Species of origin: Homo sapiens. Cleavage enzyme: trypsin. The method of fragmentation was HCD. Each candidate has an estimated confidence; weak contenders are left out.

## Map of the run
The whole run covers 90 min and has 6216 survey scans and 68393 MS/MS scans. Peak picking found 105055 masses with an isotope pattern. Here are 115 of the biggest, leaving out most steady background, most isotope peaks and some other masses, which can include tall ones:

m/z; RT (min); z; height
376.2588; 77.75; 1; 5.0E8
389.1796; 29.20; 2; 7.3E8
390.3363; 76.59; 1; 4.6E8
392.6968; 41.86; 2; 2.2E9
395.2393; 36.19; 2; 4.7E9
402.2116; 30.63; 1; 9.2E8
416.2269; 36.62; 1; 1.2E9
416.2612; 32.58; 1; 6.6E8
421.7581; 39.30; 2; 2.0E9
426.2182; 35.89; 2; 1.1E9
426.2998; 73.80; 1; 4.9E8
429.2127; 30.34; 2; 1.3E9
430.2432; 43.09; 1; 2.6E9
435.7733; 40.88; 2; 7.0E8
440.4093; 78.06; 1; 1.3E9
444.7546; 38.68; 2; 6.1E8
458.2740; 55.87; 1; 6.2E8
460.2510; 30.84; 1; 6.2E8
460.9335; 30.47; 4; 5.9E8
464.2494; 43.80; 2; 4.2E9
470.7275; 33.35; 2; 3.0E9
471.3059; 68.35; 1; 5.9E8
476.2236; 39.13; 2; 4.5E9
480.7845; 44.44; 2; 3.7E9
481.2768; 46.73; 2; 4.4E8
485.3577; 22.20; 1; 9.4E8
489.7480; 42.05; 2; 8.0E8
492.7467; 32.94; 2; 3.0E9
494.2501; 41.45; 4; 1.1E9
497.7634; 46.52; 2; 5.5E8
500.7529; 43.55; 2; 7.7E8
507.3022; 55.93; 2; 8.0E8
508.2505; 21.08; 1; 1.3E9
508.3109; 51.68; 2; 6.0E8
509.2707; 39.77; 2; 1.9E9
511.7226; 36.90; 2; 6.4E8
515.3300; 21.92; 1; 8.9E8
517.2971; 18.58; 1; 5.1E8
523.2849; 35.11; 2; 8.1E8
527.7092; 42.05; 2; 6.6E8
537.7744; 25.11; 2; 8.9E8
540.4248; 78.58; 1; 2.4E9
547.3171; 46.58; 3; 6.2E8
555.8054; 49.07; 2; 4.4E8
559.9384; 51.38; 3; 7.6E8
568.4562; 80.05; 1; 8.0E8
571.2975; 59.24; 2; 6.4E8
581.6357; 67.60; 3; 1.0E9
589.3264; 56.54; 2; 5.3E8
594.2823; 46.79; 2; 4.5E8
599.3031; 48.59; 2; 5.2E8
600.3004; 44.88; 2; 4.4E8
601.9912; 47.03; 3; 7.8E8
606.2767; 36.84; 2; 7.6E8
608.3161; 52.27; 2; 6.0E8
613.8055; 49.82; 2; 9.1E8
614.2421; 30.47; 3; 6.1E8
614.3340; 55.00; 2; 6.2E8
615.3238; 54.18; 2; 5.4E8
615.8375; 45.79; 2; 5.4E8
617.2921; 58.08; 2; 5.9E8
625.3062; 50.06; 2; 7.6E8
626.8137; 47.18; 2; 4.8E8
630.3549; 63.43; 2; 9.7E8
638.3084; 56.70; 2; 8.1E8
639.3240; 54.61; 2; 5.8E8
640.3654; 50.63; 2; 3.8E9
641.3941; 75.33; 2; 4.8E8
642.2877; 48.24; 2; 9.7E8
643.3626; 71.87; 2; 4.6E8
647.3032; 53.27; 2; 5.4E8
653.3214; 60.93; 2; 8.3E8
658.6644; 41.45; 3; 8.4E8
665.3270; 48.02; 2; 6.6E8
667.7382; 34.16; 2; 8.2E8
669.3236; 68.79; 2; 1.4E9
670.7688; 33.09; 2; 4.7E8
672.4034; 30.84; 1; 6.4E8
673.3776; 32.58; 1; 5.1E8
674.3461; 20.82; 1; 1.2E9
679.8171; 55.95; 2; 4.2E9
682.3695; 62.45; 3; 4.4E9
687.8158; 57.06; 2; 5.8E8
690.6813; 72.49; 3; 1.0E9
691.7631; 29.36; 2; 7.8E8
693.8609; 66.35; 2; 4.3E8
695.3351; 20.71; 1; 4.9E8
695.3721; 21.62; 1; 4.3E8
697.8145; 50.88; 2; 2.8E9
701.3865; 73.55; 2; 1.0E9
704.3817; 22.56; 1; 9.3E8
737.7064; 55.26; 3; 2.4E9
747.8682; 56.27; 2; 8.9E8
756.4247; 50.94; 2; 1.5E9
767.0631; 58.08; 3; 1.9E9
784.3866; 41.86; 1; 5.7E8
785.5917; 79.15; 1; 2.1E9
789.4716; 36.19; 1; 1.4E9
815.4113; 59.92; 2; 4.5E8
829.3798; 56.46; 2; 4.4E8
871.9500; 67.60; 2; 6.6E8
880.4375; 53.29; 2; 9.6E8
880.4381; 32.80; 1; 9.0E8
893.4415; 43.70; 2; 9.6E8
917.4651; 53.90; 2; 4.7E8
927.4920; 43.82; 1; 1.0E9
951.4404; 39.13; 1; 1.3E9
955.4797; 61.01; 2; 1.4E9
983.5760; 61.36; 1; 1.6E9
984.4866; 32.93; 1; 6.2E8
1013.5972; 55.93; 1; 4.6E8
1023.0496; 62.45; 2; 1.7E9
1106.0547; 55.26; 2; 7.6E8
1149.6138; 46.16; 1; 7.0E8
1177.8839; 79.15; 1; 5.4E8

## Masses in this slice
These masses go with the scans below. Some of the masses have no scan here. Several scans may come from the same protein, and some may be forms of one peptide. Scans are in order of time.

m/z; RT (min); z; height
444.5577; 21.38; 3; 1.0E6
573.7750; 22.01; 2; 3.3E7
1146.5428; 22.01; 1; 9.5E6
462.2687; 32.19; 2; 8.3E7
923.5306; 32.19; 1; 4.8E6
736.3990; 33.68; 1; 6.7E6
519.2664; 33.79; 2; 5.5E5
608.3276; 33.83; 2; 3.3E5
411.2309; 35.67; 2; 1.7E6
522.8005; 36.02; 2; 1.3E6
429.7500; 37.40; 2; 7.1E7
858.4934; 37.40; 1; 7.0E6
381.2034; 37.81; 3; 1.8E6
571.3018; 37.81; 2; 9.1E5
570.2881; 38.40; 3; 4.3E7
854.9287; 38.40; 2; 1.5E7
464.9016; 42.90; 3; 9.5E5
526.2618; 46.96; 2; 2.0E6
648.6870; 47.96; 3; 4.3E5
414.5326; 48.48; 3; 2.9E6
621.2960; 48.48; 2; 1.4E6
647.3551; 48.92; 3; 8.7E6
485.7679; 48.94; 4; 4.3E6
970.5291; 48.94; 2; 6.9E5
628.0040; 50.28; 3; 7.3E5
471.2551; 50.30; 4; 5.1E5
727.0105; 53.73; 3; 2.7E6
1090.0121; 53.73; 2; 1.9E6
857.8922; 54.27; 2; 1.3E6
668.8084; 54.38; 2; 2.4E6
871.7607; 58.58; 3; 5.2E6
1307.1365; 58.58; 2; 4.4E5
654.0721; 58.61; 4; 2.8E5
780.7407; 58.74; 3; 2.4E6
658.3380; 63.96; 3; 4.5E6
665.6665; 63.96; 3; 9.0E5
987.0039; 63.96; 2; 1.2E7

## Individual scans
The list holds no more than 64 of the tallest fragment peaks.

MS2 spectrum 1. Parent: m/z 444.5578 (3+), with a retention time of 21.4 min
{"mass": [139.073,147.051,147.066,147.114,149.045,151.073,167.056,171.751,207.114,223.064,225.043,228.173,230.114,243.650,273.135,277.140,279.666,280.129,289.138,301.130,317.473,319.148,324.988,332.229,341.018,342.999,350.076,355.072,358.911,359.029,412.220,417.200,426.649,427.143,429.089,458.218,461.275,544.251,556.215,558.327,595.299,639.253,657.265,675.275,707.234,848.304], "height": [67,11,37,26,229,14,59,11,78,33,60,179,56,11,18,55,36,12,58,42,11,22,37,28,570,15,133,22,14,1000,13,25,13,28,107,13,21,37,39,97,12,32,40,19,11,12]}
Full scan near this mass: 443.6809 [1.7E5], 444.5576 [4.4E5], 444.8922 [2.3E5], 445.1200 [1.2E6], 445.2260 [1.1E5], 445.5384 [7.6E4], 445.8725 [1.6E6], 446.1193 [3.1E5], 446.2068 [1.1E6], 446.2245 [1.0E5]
Peak assignments: y1 147.11; y2 332.23; y3 461.28; y4 558.33; y4 2+ 279.67; b2 301.13; b6 675.28; b5-H2O 556.22; b6-H2O 657.27; a2 273.14
Peptide: HYEGSTVPEK[Carbamidomethyl]K
Certainty: 40%
Protein: Haptoglobin (HP, P00738), if the peptide is right

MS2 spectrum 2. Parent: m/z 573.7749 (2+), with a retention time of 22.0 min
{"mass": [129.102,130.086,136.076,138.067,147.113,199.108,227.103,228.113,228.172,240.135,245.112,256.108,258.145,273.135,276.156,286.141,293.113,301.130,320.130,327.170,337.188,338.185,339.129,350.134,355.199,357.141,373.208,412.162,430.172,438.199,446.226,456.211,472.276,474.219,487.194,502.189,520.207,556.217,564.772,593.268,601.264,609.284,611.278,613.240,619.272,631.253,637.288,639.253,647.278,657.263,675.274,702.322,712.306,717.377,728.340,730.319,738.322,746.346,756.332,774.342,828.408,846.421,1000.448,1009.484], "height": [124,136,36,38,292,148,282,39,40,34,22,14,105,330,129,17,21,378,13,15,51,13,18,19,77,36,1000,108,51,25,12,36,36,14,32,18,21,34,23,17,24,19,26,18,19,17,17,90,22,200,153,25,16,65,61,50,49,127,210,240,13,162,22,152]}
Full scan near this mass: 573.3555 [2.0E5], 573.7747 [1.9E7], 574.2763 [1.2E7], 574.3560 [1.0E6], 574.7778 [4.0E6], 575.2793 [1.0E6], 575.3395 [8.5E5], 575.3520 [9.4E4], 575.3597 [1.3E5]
Peak assignments: y1 147.11; y2 276.16; y3 373.21; y4 472.28; y7 717.38; y8 846.42; y9 1009.48; b2 301.13; b3 430.17; b4 487.19; b6 675.27; b7 774.34; y1-H2O 129.10; y1-NH3 130.09; y2-H2O 258.15; y3-H2O 355.20; y8-H2O 828.41; b3-H2O 412.16; b5-H2O 556.22; b6-H2O 657.26; b7-H2O 756.33; a2 273.14; a6 647.28; a7 746.35; prec-H2O 2+ 564.77; internal PE-CO 199.11; internal PE 227.10; internal YE 293.11; internal YEG 350.13; imm. Y 136.08
Peptide: HYEGSTVPEK
Certainty: 99%
Protein: Haptoglobin (HP, P00738)

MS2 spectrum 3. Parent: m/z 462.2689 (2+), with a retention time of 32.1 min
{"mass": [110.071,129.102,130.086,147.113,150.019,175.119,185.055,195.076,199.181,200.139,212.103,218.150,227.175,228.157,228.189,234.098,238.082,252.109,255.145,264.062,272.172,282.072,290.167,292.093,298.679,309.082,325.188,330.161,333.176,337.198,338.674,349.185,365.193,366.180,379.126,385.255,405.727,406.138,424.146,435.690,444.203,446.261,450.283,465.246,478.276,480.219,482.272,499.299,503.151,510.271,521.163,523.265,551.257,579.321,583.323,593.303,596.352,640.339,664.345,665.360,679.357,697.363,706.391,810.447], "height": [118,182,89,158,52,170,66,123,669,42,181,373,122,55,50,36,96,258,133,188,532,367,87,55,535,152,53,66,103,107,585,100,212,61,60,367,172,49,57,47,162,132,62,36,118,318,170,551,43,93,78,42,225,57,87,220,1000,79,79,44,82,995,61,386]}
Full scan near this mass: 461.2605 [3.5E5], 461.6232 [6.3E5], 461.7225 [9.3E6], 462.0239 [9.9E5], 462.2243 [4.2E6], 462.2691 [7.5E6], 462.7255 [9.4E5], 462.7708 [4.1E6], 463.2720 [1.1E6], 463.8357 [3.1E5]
Peak assignments: y1 147.11; y2 218.15; y3 333.18; y4 446.26; y5 583.32; y6 640.34; y7 697.36; y7 2+ 349.19; y8 810.45; y8 2+ 405.73; b2 227.18; b5 478.28; b7 706.39; y1-H2O 129.10; y1-NH3 130.09; y2-H2O 200.14; y7-H2O 679.36; a2 199.18; a5 450.28; internal GGH 252.11; internal LGGH 365.19; internal HLD 366.18; imm. H 110.07
Peptide: ILGGHLDAK
Certainty: 99%
Protein: Haptoglobin (HP, P00738) (or a close relative)

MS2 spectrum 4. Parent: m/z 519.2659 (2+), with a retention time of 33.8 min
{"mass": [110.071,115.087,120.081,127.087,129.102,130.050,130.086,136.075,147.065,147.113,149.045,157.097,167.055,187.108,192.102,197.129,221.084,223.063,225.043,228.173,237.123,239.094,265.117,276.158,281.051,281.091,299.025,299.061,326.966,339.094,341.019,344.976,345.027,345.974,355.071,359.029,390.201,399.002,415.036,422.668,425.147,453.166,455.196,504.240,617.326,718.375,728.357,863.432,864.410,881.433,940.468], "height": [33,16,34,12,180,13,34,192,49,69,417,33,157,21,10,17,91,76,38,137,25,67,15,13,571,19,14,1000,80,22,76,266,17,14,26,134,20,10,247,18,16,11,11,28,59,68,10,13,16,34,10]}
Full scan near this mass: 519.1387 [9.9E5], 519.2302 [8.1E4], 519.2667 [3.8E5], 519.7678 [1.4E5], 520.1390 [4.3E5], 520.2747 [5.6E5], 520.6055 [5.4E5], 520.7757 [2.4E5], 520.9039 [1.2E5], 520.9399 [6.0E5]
Peak assignments: y1 147.11; y2 276.16; y3 390.20; y4 504.24; y5 617.33; y6 718.38; y7 881.43; b2 157.10; y1-NH3 130.09; y7-H2O 863.43; y7-NH3 864.41; a2 129.10; imm. Y 136.08
Peptide: GVYTLNNEK
Certainty: 98%
Protein: Haptoglobin (HP, P00738)

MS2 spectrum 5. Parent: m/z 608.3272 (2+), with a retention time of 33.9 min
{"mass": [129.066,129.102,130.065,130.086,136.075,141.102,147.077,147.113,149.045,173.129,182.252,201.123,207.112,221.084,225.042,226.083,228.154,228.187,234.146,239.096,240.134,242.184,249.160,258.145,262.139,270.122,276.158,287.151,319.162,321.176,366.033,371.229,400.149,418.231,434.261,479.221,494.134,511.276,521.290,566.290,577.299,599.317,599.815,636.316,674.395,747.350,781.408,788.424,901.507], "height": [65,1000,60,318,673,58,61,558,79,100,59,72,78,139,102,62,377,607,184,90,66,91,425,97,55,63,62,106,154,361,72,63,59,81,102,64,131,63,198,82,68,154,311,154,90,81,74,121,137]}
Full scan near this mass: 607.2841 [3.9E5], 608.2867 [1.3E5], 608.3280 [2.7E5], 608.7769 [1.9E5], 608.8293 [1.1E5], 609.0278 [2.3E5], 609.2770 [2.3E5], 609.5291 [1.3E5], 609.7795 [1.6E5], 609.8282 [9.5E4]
Peak assignments: y1 147.11; y2 262.14; y3 319.16; y4 418.23; y6 674.40; y7 788.42; y8 901.51; y1-H2O 129.10; y1-NH3 130.09; b6-NH3 781.41; a2 287.15; prec-H2O 2+ 599.32; prec-NH3 2+ 599.82
Peptide: QWINK[Carbamidomethyl]AVGDK
Certainty: 75%
Protein: Haptoglobin (HP, P00738) (or a close relative), if the peptide is right

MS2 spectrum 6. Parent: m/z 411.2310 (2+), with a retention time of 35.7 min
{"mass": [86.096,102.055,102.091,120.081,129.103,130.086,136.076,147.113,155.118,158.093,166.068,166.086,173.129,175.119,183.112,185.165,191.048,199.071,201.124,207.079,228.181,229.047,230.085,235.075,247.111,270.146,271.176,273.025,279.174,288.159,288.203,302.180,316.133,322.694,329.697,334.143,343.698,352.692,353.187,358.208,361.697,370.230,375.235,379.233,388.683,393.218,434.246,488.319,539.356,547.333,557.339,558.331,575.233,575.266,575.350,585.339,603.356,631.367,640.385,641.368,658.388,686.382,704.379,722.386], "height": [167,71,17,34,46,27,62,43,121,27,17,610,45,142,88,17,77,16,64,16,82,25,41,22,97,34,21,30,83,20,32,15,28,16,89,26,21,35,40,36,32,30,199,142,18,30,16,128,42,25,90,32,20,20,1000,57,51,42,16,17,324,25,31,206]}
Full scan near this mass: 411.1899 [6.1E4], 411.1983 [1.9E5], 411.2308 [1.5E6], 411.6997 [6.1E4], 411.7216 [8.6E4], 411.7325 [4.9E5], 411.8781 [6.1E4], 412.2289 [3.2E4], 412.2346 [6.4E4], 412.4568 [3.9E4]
Peak assignments: y1 175.12; y2 288.20; y3 375.24; y4 488.32; y5 575.35; y6 722.39; y6 2+ 361.70; b2 247.11; b3 334.14; y1-NH3 158.09; y2-NH3 271.18; y3-NH3 358.21; y5-H2O 557.34; y5-H2O 2+ 279.17; y6-CH4SO 658.39; y6-H2O 704.38; y6-CH4SO 2+ 329.70; y6-H2O 2+ 352.69; y6-NH3 2+ 353.19; b2-CH4SO 183.11; b3-CH4SO 270.15; b3-H2O 316.13; prec-CH4SO 2+ 379.23; internal SI-CO 173.13; internal SI 201.12; internal M[Oxidation]S-CO 207.08; internal M[Oxidation]S 235.08; imm. L/I 86.10
Peptide: VM[Oxidation]SISIR
Certainty: 99%
Protein: Macrophage colony-stimulating factor 1 receptor (CSF1R, P07333)

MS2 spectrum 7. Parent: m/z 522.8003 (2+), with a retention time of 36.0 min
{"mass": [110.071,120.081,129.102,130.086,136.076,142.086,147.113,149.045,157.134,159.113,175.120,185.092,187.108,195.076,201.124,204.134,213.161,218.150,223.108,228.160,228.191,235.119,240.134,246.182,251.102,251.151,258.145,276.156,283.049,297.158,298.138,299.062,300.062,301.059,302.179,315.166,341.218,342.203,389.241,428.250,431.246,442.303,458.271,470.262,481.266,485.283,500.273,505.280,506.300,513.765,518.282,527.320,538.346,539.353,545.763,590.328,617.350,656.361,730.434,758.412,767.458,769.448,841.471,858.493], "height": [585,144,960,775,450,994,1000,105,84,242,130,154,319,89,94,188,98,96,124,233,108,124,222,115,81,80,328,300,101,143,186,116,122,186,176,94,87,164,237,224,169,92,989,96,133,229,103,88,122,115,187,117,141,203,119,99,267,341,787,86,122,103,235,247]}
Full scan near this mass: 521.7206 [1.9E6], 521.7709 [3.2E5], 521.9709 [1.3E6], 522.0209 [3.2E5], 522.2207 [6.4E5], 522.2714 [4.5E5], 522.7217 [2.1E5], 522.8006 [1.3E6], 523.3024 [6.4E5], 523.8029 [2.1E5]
Peak assignments: y1 147.11; y2 276.16; y3 389.24; y4 518.28; y5 617.35; y6 730.43; y7 858.49; b2 315.17; b3 428.25; b4 527.32; b5 656.36; b6 769.45; y1-H2O 129.10; y1-NH3 130.09; y2-H2O 258.15; y4-H2O 500.27; y7-NH3 841.47; b2-H2O 297.16; b2-NH3 298.14; a1 159.11; internal QLV 341.22; internal LVE 342.20; internal QLVE 470.26
Peptide: K[Carboxymethyl]QLVEIEK
Certainty: 75%
Protein: Haptoglobin (HP, P00738) (or a close relative), if the peptide is right

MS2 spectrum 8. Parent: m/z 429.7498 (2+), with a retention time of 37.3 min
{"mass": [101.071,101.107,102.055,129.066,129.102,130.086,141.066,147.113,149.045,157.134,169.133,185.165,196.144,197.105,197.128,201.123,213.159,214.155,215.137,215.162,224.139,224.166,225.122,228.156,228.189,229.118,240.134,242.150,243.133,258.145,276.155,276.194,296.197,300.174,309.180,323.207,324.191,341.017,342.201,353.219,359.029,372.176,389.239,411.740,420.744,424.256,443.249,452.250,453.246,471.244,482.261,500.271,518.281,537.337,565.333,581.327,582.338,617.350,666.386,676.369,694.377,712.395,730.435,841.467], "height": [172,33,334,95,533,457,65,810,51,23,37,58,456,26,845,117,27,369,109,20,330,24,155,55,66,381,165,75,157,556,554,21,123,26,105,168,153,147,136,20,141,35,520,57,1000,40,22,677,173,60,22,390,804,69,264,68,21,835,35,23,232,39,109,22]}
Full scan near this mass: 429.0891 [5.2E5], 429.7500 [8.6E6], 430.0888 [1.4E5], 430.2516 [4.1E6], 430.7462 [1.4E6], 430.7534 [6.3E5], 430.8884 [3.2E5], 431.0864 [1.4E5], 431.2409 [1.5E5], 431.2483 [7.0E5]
Peak assignments: y1 147.11; y2 276.16; y3 389.24; y4 518.28; y5 617.35; y5 2+ 309.18; y6 730.44; b2 242.15; y1-H2O 129.10; y1-NH3 130.09; y2-H2O 258.15; y4-H2O 500.27; y5-H2O 2+ 300.17; b2-H2O 224.14; b2-NH3 225.12; b3-H2O 323.21; b3-NH3 324.19; b4-H2O 452.25; b5-H2O 565.33; b6-H2O 694.38; a1 101.07; a2 214.16; prec-H2O 2+ 420.74; internal LV-CO 185.17; internal VE-CO 201.12; internal LV 213.16; internal EI-CO 215.14; internal VE 229.12; internal EI 243.13; internal LVE 342.20; internal EIE 372.18; internal VEIE 471.24; imm. K 101.11; imm. E 102.06
Peptide: QLVEIEK
Certainty: 99%
Protein: Haptoglobin (HP, P00738) (or a close relative)

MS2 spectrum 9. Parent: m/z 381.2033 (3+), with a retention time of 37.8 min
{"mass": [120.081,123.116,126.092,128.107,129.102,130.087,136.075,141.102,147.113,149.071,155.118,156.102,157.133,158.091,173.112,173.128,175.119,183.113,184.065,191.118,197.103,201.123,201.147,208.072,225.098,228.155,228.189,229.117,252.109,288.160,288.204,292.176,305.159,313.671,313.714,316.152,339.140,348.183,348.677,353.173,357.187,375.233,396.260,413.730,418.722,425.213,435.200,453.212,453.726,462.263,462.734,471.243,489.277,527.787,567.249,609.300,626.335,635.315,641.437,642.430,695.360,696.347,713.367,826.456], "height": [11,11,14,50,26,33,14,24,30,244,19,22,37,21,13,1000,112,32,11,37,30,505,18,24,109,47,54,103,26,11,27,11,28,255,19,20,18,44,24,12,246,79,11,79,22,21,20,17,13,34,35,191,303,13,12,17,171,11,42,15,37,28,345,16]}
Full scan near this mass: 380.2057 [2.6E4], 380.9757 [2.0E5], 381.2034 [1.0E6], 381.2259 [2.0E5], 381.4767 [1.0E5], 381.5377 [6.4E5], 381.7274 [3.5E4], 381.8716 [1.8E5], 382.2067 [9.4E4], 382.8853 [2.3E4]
Peak assignments: y1 175.12; y2 288.20; y3 375.23; y4 489.28; y5 626.34; y5 2+ 313.67; y6 713.37; y6 2+ 357.19; y7 826.46; y7 2+ 413.73; y8 2+ 471.24; y9 2+ 527.79; b2 201.12; b3 316.15; y1-NH3 158.09; y5-NH3 2+ 305.16; y6-H2O 695.36; y6-NH3 696.35; y6-H2O 2+ 348.18; y6-NH3 2+ 348.68; y8-NH3 2+ 462.73; b2-H2O 183.11; b6-H2O 635.32; a2 173.13; internal SH-CO 197.10; internal SH 225.10; internal LD 229.12; internal HN 252.11; internal SHN 339.14; internal DLSH 453.21
Peptide: SLDLSHNSLR
Certainty: 99%
Protein: Monocyte differentiation antigen CD14 (CD14, P08571)

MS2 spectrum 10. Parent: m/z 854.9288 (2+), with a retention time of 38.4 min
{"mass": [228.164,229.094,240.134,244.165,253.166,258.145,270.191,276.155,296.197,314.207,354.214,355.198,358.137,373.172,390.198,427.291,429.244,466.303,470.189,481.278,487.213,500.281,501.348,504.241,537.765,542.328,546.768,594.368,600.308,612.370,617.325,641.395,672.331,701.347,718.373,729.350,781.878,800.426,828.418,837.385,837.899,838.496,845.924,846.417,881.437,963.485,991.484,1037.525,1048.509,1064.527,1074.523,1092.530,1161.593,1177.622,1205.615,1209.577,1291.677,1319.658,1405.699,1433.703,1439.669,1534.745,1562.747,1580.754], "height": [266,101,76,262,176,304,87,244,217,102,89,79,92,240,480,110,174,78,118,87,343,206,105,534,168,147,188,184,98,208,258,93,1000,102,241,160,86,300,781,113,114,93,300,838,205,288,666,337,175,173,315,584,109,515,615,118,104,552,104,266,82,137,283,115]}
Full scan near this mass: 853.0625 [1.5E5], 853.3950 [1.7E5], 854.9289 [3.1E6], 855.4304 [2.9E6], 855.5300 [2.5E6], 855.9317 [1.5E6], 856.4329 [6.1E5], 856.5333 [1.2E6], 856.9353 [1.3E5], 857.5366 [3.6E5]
Relative to scan 4, the neutral mass is about 671.33 Da heavier. Shared peaks include scan 4's y2, y3, y4, y5, y6 and y7. Shifted by that mass: that scan's b2 to 828.42 (b8 here).
Peak assignments: y2 276.16; y3 390.20; y4 504.24; y5 617.33; y6 718.37; y7 881.44; y9 1037.53; y11 1209.58; y13 1439.67; b2 270.19; b4 500.28; b6 672.33; b7 729.35; b8 828.42; b9 991.48; b10 1092.53; b10 2+ 546.77; b11 1205.62; b12 1319.66; b13 1433.70; b14 1562.75; b14 2+ 781.88; y2-H2O 258.15; y3-NH3 373.17; y4-NH3 487.21; y6-NH3 701.35; y8-NH3 963.49; b2-NH3 253.17; b3-NH3 354.21; b10-H2O 1074.52; b10-H2O 2+ 537.77; a8 800.43; a11 1177.62; a13 1405.70; a14 1534.75; prec-H2O 2+ 845.92; prec-NH3 2+ 846.42; internal NN 229.09; internal NNE 358.14
Peptide: LRTEGDGVYTLNNEK
Certainty: 99%
Protein: Haptoglobin (HP, P00738)

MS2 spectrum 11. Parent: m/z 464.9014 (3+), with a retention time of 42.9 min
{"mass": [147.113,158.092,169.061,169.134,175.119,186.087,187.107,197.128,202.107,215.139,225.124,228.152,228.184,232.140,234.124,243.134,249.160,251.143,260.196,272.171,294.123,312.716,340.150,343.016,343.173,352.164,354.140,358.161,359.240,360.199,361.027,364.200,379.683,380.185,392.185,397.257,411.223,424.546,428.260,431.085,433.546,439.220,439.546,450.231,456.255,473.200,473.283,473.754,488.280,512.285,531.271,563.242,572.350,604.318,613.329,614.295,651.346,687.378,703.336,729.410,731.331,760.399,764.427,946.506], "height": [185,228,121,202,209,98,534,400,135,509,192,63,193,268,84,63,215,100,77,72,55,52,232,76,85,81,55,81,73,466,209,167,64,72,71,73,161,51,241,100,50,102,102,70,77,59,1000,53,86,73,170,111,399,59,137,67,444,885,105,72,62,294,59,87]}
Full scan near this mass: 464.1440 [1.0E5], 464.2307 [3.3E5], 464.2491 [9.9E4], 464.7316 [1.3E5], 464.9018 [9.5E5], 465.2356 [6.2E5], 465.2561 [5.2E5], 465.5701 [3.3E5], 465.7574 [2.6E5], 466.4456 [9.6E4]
Peak assignments: y1 147.11; y2 260.20; y3 397.26; y4 512.29; y5 613.33; y6 760.40; y7 946.51; y7 2+ 473.75; y9 2+ 604.32; b2 186.09; b2-NH3 169.06; a2 158.09
Peptide: NANFK[Carboxymethyl]FTDHLK
Certainty: 40%
Protein: Haptoglobin (HP, P00738), if the peptide is right

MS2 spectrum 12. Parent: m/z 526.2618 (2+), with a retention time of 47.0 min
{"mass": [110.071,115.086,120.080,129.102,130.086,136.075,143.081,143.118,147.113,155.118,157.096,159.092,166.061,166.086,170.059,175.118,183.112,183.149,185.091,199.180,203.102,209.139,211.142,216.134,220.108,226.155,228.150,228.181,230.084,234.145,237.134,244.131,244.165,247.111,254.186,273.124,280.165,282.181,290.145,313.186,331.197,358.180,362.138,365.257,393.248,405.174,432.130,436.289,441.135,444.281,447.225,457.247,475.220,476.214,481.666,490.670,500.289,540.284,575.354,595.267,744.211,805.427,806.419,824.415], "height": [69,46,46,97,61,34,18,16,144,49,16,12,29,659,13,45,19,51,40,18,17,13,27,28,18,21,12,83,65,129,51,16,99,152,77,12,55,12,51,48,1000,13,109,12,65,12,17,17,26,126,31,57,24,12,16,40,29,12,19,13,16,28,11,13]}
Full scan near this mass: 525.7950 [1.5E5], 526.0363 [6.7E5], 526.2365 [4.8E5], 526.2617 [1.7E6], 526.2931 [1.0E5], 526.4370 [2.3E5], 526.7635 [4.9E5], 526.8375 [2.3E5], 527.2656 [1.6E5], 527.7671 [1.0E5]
Peak assignments: y1 147.11; y2 234.15; y3 331.20; y4 444.28; b2 247.11; b4 457.25; y1-H2O 129.10; y1-NH3 130.09; y2-H2O 216.13; y3-H2O 313.19; b2-CH4SO 183.11; b3-CH4SO 280.17; b4-CH4SO 393.25; internal PS-CO 157.10; internal PI-CO 183.15; internal PS 185.09; internal PI 211.14; internal M[Oxidation]PI 358.18; internal PIC[Trioxidation] 362.14; internal PIC[Trioxidation]L 475.22
Peptide: VM[Oxidation]PIC[Trioxidation]LPSK
Certainty: 90%
Protein: Haptoglobin (HP, P00738) (or a close relative)

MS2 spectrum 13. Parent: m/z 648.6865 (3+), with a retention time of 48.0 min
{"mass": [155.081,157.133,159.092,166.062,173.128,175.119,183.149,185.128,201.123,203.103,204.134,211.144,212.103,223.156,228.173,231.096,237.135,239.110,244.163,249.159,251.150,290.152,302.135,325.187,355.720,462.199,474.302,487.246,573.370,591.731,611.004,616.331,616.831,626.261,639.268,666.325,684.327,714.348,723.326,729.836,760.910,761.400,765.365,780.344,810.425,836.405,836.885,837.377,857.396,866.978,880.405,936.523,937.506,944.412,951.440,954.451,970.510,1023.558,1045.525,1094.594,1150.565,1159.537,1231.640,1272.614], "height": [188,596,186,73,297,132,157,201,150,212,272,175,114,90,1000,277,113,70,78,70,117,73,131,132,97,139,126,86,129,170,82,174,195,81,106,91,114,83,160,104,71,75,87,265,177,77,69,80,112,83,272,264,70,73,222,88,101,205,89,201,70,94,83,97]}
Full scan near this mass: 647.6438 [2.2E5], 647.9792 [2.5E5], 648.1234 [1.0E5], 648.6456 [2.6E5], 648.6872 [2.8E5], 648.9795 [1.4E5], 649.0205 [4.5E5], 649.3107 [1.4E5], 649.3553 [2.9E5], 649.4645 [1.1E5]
Peak assignments: y1 175.12; y4 474.30; y5 573.37; y6 2+ 355.72; y8 936.52; y9 1023.56; y10 1094.59; y11 1231.64; y11 2+ 616.33; y13 2+ 760.91; y14 2+ 810.43; y15 2+ 866.98; b2 212.10; b3 325.19; imm. W 159.09; y11 2+ isotope 616.83
Peptide: NPLVW[Trp->Kynurenin]VHASPEHVVVTR
Certainty: 85%
Protein: Inter-alpha-trypsin inhibitor heavy chain H4 (ITIH4, Q14624)

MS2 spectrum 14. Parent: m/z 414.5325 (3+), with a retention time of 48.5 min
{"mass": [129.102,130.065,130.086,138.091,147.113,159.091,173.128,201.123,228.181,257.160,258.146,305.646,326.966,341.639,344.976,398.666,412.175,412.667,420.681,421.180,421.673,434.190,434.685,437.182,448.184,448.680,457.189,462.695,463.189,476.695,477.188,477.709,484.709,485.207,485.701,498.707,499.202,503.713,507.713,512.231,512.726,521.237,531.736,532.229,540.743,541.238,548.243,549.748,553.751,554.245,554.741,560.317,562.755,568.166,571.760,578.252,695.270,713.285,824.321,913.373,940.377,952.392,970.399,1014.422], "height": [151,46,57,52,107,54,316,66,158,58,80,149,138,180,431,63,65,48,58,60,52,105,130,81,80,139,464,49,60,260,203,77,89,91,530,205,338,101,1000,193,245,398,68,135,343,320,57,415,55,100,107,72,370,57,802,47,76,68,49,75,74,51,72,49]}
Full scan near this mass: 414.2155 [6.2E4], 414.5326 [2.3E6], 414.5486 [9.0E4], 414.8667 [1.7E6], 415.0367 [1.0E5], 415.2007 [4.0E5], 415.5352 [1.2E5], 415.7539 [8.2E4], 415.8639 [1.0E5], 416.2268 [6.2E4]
Peak assignments: y1 147.11; y2 2+ 138.09; y4 560.32; y5 713.29; y6 2+ 421.18; y8 2+ 521.24; y9 2+ 571.76; b2 201.12; y1-H2O 129.10; y1-NH3 130.09; y2-H2O 257.16; y2-NH3 258.15; y6-NH3 824.32; y6-H2O 2+ 412.18; y6-NH3 2+ 412.67; y8-H2O 2+ 512.23; y8-NH3 2+ 512.73; y9-H2O 2+ 562.76; a2 173.13; imm. W 159.09
Peptide: VTSIQDWVQK with a calcium ion in place of two protons (+37.947 Da); the site is not settled
Certainty: 90%
Protein: Haptoglobin (HP, P00738)

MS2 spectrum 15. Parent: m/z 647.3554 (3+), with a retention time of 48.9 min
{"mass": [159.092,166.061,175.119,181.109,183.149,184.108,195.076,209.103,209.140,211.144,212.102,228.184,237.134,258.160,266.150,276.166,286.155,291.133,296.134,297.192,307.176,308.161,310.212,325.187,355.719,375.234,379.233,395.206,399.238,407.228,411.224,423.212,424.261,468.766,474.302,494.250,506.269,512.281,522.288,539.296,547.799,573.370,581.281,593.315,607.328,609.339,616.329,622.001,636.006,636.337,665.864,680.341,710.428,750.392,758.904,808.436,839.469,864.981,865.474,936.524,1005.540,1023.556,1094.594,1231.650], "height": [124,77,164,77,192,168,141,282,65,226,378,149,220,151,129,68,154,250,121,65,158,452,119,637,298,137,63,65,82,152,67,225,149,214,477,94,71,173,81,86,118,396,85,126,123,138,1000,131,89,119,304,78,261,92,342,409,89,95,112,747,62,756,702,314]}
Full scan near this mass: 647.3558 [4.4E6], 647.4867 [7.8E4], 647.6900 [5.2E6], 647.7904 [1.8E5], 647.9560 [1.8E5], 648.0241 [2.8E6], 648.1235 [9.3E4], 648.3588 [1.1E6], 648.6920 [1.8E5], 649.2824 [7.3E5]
Compared with scan 13, the neutral mass is about 3.99 Da lighter. Recurring here: scan 13's y4, y5, y6 2+, y8, y9, y10, y11 and y11 2+. Shifted by that mass, divided by the ion's charge: scan 13's y13 2+ to 758.90, y14 2+ to 808.44, y15 2+ to 864.98.
Peak assignments: y1 175.12; y2 276.17; y3 375.23; y4 474.30; y5 573.37; y6 710.43; y6 2+ 355.72; y7 839.47; y8 936.52; y8 2+ 468.77; y9 1023.56; y9 2+ 512.28; y10 1094.59; y10 2+ 547.80; y11 1231.65; y11 2+ 616.33; y12 2+ 665.86; y13 2+ 758.90; y14 2+ 808.44; y14 3+ 539.30; y15 2+ 864.98; y16 3+ 609.34; b2 212.10; b3 325.19; y9-H2O 1005.54; y11-H2O 2+ 607.33; y13-NH3 2+ 750.39; b2-NH3 195.08; b3-H2O 307.18; b3-NH3 308.16; b4-NH3 407.23; b9-NH3 2+ 494.25; a2 184.11; a3 297.19; internal HA-CO 181.11; internal PL-CO 183.15; internal HA 209.10; internal VH-CO 209.14; internal PL 211.14; internal VH 237.13; internal VW-CO 258.16; internal VW 286.16; internal HAS 296.13; internal PLV 310.21; internal LVW 399.24; internal WVH 423.21; imm. W 159.09
Peptide: NPLVWVHASPEHVVVTR
Certainty: 99%
Protein: Inter-alpha-trypsin inhibitor heavy chain H4 (ITIH4, Q14624)

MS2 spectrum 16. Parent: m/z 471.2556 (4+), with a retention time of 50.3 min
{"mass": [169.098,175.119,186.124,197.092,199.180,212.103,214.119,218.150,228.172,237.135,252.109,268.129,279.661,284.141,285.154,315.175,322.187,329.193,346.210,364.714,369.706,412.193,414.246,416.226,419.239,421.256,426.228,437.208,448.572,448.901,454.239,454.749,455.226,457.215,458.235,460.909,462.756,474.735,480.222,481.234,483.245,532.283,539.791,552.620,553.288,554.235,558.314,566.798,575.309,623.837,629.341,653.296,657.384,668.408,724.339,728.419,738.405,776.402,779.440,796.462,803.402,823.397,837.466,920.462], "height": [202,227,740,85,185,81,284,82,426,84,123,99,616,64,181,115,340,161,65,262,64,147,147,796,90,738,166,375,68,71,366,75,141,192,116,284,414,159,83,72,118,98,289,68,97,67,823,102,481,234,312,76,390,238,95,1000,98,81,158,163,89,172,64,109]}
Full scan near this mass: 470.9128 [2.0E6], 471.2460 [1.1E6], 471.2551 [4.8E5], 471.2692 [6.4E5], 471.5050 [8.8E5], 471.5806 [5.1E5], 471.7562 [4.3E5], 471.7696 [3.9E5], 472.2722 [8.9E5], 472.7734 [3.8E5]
Peak assignments: y2 218.15; y3 346.21; y4 532.28; y5 629.34; y5 2+ 315.18; y6 776.40; y8 920.46; y9 2+ 553.29; y15 3+ 552.62; a2 199.18
Peptide: ILGGHLDAK[Carbamidomethyl]GSFPWQAK
Certainty: 25%
Competing matches: ILGGH[Carbamidomethyl]LDAKGSFPWQAK (confidence 5%)
The peaks do not settle the modification site.
Protein: Haptoglobin (HP, P00738) (or a close relative), if the peptide is right

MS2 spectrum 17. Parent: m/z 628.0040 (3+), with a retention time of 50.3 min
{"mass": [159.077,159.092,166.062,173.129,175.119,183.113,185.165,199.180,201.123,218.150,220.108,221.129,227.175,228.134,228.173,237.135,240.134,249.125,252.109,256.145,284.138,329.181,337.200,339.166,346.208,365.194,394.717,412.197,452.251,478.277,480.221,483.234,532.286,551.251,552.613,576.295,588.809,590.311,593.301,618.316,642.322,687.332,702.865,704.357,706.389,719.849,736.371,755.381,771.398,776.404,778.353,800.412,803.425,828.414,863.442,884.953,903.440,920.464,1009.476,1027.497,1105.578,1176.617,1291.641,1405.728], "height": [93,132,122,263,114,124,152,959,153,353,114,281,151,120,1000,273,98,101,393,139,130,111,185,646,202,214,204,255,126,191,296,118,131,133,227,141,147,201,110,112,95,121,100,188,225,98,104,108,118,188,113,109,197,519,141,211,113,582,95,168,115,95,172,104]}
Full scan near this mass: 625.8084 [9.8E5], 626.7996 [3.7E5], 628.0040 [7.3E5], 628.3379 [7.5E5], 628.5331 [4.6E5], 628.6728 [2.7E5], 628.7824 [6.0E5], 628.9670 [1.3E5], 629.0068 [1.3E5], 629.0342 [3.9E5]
Compared with scan 3, the neutral mass is about 958.47 Da heavier. The peaks in common include scan 3's b2, b5, b7 and y2. Shifted by that mass, divided by the ion's charge: that scan's y1 to 1105.58 (y9 here), y3 to 1291.64 (y11 here), y7 2+ to 828.41 (y15 2+ here), y8 2+ to 884.95 (y16 2+ here).
Peak assignments: y2 218.15; y3 346.21; y4 532.29; y6 776.40; y7 863.44; y8 920.46; y9 1105.58; y10 1176.62; y10 2+ 588.81; y11 1291.64; y12 2+ 702.87; y13 2+ 771.40; y15 2+ 828.41; y15 3+ 552.61; y16 2+ 884.95; y16 3+ 590.31; b2 227.18; b5 478.28; b7 706.39; y2-NH3 201.12; y3-NH3 329.18; y8-NH3 903.44; a2 199.18; internal LGG 228.13; internal GGH 252.11; internal LGGH 365.19; internal PWQ 412.20; internal PWQA 483.23; imm. W 159.09
Peptide: ILGGHLDAK[Carbamidomethyl]GSFPWQAK
Certainty: 90%
Protein: Haptoglobin (HP, P00738) (or a close relative)

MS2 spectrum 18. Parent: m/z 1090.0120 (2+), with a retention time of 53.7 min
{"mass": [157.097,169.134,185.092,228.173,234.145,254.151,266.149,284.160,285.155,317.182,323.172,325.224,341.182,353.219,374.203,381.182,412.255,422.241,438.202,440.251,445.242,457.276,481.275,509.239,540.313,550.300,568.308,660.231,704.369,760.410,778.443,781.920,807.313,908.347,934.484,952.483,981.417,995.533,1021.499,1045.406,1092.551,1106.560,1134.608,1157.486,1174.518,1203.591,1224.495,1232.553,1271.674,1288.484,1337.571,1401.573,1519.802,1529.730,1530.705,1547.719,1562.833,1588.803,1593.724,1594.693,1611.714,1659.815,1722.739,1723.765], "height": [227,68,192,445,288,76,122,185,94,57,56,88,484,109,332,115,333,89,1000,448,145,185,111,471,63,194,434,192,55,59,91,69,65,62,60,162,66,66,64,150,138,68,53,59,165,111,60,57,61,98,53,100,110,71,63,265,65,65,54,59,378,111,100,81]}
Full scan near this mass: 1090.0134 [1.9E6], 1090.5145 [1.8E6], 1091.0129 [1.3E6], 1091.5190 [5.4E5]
Peak assignments: y2 234.15; y3 381.18; y4 438.20; y5 509.24; y6 660.23; y7 807.31; y8 908.35; y9 1045.41; y11 1288.48; y12 1401.57; y14 1611.71; b2 185.09; b3 284.16; b4 341.18; b5 440.25; b6 568.31; b8 778.44; b11 1134.61; b12 1271.67; b14 1519.80; b14 2+ 760.41; y3-CH4SO 317.18; y4-CH4SO 374.20; y5-CH4SO 445.24; y11-CH4SO 1224.50; y12-CH4SO 1337.57; y14-CH4SO 1547.72; y14-H2O 1593.72; y14-NH3 1594.69; y15-NH3 1722.74; b3-H2O 266.15; b4-H2O 323.17; b5-H2O 422.24; b6-H2O 550.30; a2 157.10; a5 412.26; a6 540.31; internal PVG 254.15; internal GVQ 285.16; internal PVGV 353.22; internal PVGVQ 481.28; internal PILNEH 704.37
Peptide: SPVGVQPILNEHTFC[Trioxidation]AGM[Oxidation]SK
Certainty: 90%
Protein: Haptoglobin (HP, P00738)

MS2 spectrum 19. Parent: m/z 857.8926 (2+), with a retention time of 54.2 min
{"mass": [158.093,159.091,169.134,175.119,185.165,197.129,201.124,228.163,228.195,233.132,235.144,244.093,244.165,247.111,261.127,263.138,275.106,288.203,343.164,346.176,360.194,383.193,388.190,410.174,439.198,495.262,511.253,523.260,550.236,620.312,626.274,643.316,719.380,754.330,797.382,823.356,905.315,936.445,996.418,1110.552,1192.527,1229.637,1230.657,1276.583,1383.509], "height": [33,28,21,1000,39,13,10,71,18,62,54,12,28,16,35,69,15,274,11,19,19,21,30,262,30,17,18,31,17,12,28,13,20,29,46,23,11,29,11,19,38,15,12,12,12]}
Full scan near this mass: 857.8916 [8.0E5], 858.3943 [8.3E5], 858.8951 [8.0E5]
Peak assignments: y1 175.12; y2 288.20; y3 439.20; y10 1192.53; b2 263.14; b3 410.17; b4 523.26; b5 620.31; b6 719.38; b11 1276.58; y1-NH3 158.09; b3-CH4SO 346.18; a2 235.14; a4 495.26; internal PV-CO 169.13; internal PV 197.13; internal M[Oxidation]L-CO 233.13; internal DQ 244.09; internal VM[Oxidation] 247.11; internal M[Oxidation]L 261.13; internal VM[Oxidation]L 360.19; internal PVAD 383.19; internal PVADQ 511.25; internal PVADQD 626.27
Peptide: YVM[Oxidation]LPVADQDQC[Trioxidation]IR
Certainty: 90%
Protein: Haptoglobin (HP, P00738)

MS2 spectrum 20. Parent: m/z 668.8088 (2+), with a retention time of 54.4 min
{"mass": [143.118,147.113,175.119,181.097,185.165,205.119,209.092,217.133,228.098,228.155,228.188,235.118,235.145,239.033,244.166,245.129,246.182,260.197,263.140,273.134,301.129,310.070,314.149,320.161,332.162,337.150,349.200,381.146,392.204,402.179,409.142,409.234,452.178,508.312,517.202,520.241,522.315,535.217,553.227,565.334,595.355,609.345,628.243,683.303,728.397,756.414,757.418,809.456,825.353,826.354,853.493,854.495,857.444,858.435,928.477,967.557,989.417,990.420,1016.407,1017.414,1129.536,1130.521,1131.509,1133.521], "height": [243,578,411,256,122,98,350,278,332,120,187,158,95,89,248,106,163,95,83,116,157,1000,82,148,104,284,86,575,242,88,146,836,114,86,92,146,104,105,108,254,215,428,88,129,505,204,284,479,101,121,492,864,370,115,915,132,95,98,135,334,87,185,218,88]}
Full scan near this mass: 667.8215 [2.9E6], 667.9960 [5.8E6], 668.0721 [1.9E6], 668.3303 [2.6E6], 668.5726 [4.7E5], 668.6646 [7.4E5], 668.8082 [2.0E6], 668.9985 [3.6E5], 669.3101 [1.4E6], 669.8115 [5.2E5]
Peak assignments: y1 147.11; y2 246.18; y4 508.31; y5 565.33; y6 728.40; y7 857.44; y8 928.48; b2 239.03; b3 310.07; b4 409.14; a4 381.15; internal YGV 320.16
Peptide: SC[Trioxidation]AVAEYGVYVK
Certainty: 90%
Protein: Haptoglobin (HP, P00738) (or a close relative)

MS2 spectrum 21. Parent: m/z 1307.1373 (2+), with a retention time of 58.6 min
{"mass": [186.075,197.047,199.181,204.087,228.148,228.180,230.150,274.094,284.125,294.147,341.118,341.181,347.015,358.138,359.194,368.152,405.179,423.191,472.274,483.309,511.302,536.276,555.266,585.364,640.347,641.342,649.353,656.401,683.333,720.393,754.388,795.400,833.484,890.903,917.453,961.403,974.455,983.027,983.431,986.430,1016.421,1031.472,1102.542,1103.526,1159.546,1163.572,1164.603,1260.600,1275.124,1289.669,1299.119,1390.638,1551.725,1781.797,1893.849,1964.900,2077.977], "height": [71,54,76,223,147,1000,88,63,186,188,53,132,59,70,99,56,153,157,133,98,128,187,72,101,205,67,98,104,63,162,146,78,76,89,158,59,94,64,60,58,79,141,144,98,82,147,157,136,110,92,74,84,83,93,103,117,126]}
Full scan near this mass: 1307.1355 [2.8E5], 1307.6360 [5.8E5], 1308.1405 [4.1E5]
Peak assignments: y2 294.15; y3 423.19; y4 536.28; y5 649.35; y6 720.39; y7 833.48; b4 511.30; b5 640.35; b6 754.39; b7 917.45; b9 1102.54; b10 1159.55; b11 1260.60; b13 1551.73; b15 2+ 890.90; b16 1893.85; b17 1964.90; b18 2077.98; y2-CH4SO 230.15; y3-CH4SO 359.19; y3-H2O 405.18; y4-CH4SO 472.27; y5-CH4SO 585.36; y6-CH4SO 656.40; y11-CH4SO 1289.67; b17-NH3 2+ 974.46; a2 199.18; a4 483.31; internal QND 358.14
Peptide: IIFHENYNAGTYQNDIALIEM[Oxidation]K
Certainty: 99%
Protein: Complement factor I (CFI, P05156)

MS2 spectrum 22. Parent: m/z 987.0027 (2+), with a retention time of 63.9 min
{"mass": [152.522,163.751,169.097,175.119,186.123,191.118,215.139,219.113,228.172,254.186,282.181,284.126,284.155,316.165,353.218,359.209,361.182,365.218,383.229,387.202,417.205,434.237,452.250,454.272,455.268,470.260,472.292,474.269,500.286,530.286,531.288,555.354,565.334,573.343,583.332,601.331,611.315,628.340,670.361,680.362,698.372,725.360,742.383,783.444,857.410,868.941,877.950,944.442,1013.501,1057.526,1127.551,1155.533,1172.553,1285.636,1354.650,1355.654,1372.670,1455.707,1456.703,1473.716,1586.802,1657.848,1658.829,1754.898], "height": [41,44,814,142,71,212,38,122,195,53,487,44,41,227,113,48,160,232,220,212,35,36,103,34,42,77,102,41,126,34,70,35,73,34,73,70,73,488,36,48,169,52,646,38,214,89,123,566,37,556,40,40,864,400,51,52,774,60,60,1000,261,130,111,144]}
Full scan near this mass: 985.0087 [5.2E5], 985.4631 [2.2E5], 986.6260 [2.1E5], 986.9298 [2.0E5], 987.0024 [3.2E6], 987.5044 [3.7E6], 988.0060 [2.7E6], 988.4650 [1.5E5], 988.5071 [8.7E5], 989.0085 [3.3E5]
Peak assignments: y1 175.12; y3 361.18; y4 474.27; y5 531.29; y6 628.34; y7 742.38; y8 857.41; y9 944.44; y10 1057.53; y11 1172.55; y12 1285.64; y13 1372.67; y14 1473.72; y15 1586.80; y16 1657.85; y17 1754.90; y17 2+ 877.95; b2 219.11; b3 316.17; b4 387.20; b5 500.29; b6 601.33; y6-NH3 611.32; y7-NH3 725.36; y11-NH3 1155.53; y13-H2O 1354.65; y13-NH3 1355.65; y14-H2O 1455.71; y14-NH3 1456.70; y17-H2O 2+ 868.94; b7-H2O 670.36; b8-H2O 783.44; a2 191.12; a4 359.21; a5 472.29; a6 573.34; internal PA 169.10; internal LT 215.14; internal PAL 282.18; internal PALT 383.23; internal PALTS 470.26
Peptide: AFPALTSLDLSDNPGLGER
Certainty: 99%
Protein: Monocyte differentiation antigen CD14 (CD14, P08571)

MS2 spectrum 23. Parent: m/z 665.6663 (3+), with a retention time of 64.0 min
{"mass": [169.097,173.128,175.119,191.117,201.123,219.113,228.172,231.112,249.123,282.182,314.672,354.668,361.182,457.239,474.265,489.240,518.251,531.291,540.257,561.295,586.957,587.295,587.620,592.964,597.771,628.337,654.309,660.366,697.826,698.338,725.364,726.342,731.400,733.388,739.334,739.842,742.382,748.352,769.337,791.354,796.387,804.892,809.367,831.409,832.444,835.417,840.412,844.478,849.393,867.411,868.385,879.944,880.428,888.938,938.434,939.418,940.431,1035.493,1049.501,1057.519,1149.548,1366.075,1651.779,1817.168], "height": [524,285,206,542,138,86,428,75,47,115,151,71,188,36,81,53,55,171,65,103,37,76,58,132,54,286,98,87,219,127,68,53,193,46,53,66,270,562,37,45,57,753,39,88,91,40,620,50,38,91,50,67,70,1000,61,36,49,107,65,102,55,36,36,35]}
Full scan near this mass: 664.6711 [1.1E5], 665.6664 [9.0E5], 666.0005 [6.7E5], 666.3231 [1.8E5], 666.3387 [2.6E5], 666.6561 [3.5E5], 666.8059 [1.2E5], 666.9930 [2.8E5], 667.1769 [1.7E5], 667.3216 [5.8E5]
Compared with scan 22, the neutral mass is about 21.99 Da heavier. Shared peaks include scan 22's b2, y1, y3, y4, y5, y6, y7 and y10. Moved by the same mass, divided by the ion's charge: that scan's y17 2+ to 888.94.
Peak assignments: y1 175.12; y3 361.18; y4 474.27; y5 531.29; y6 628.34; y6 2+ 314.67; y7 742.38; y10 1057.52; y11 2+ 597.77; y12 2+ 654.31; y13 2+ 697.83; y14 2+ 748.35; y15 2+ 804.89; y16 2+ 840.41; y17 2+ 888.94; y17 3+ 592.96; b2 219.11; y4-NH3 457.24; y7-NH3 725.36; y14-NH3 2+ 739.84; y15-NH3 2+ 796.39; y16-H2O 2+ 831.41; y17-H2O 2+ 879.94; y17-NH3 2+ 880.43; a2 191.12; internal PA 169.10; internal SL-CO 173.13; internal SL 201.12; internal PAL 282.18
Peptide: AFPALTSLDLSDNPGLGER and a sodium ion in place of a proton (+21.982 Da), position not fixed by the fragments
Certainty: 90%
Protein: Monocyte differentiation antigen CD14 (CD14, P08571)

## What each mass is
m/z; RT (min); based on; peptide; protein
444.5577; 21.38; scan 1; HYEGSTVPEK[Carbamidomethyl]K (only a guess); HP, if the peptide is right
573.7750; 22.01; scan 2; HYEGSTVPEK; HP
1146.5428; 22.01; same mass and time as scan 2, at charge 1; HYEGSTVPEK; HP
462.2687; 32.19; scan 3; ILGGHLDAK; HP (or a close relative)
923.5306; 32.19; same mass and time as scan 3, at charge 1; ILGGHLDAK; HP (or a close relative)
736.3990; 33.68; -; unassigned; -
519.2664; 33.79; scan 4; GVYTLNNEK; HP
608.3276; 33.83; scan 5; QWINK[Carbamidomethyl]AVGDK (uncertain); HP (or a close relative), if the peptide is right
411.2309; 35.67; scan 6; VM[Oxidation]SISIR; CSF1R
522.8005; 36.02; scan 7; K[Carboxymethyl]QLVEIEK (uncertain); HP (or a close relative), if the peptide is right
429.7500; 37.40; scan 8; QLVEIEK; HP (or a close relative)
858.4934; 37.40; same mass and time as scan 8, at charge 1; QLVEIEK; HP (or a close relative)
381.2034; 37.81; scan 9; SLDLSHNSLR; CD14
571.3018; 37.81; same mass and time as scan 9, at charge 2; SLDLSHNSLR; CD14
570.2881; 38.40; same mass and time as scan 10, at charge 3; LRTEGDGVYTLNNEK; HP
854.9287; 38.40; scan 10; LRTEGDGVYTLNNEK; HP
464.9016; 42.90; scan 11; NANFK[Carboxymethyl]FTDHLK (only a guess); HP, if the peptide is right
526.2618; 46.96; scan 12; VM[Oxidation]PIC[Trioxidation]LPSK; HP (or a close relative)
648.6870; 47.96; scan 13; NPLVW[Trp->Kynurenin]VHASPEHVVVTR; ITIH4
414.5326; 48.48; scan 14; VTSIQDWVQK with a calcium ion in place of two protons (+37.947 Da); the site is not settled; HP
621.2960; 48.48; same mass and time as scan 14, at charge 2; VTSIQDWVQK with a calcium ion in place of two protons (+37.947 Da); the site is not settled; HP
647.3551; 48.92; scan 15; NPLVWVHASPEHVVVTR; ITIH4
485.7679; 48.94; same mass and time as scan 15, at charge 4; NPLVWVHASPEHVVVTR; ITIH4
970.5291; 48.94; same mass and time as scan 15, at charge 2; NPLVWVHASPEHVVVTR; ITIH4
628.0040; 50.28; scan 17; ILGGHLDAK[Carbamidomethyl]GSFPWQAK; HP (or a close relative)
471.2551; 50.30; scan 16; ILGGHLDAK[Carbamidomethyl]GSFPWQAK (only a guess); HP (or a close relative), if the peptide is right
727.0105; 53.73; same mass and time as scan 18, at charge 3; SPVGVQPILNEHTFC[Trioxidation]AGM[Oxidation]SK; HP
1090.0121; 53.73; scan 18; SPVGVQPILNEHTFC[Trioxidation]AGM[Oxidation]SK; HP
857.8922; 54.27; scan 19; YVM[Oxidation]LPVADQDQC[Trioxidation]IR; HP
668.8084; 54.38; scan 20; SC[Trioxidation]AVAEYGVYVK; HP (or a close relative)
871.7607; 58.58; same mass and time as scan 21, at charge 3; IIFHENYNAGTYQNDIALIEM[Oxidation]K; CFI
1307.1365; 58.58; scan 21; IIFHENYNAGTYQNDIALIEM[Oxidation]K; CFI
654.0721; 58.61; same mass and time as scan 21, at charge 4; IIFHENYNAGTYQNDIALIEM[Oxidation]K; CFI
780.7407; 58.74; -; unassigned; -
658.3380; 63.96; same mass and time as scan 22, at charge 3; AFPALTSLDLSDNPGLGER; CD14
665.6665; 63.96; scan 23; AFPALTSLDLSDNPGLGER and a sodium ion in place of a proton (+21.982 Da), position not fixed by the fragments; CD14
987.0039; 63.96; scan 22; AFPALTSLDLSDNPGLGER; CD14

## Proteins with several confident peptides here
- Scans 2, 3, 4, 8, 10, 12, 14, 17, 18, 19 and 20: 11 peptides of Haptoglobin (HP, P00738). These scans cover residues 117-131, 162-178, 229-235, 262-270, 298-321, 326-345 and 380-401 of its 406 residues. 5 of the peptides could also come from a close relative. Scans 1, 5, 7, 11 and 16 may belong here too.
- Scans 9, 22 and 23: 2 peptides of Monocyte differentiation antigen CD14 (CD14, P08571). These scans cover residues 192-210 and 253-262 of its 375 residues.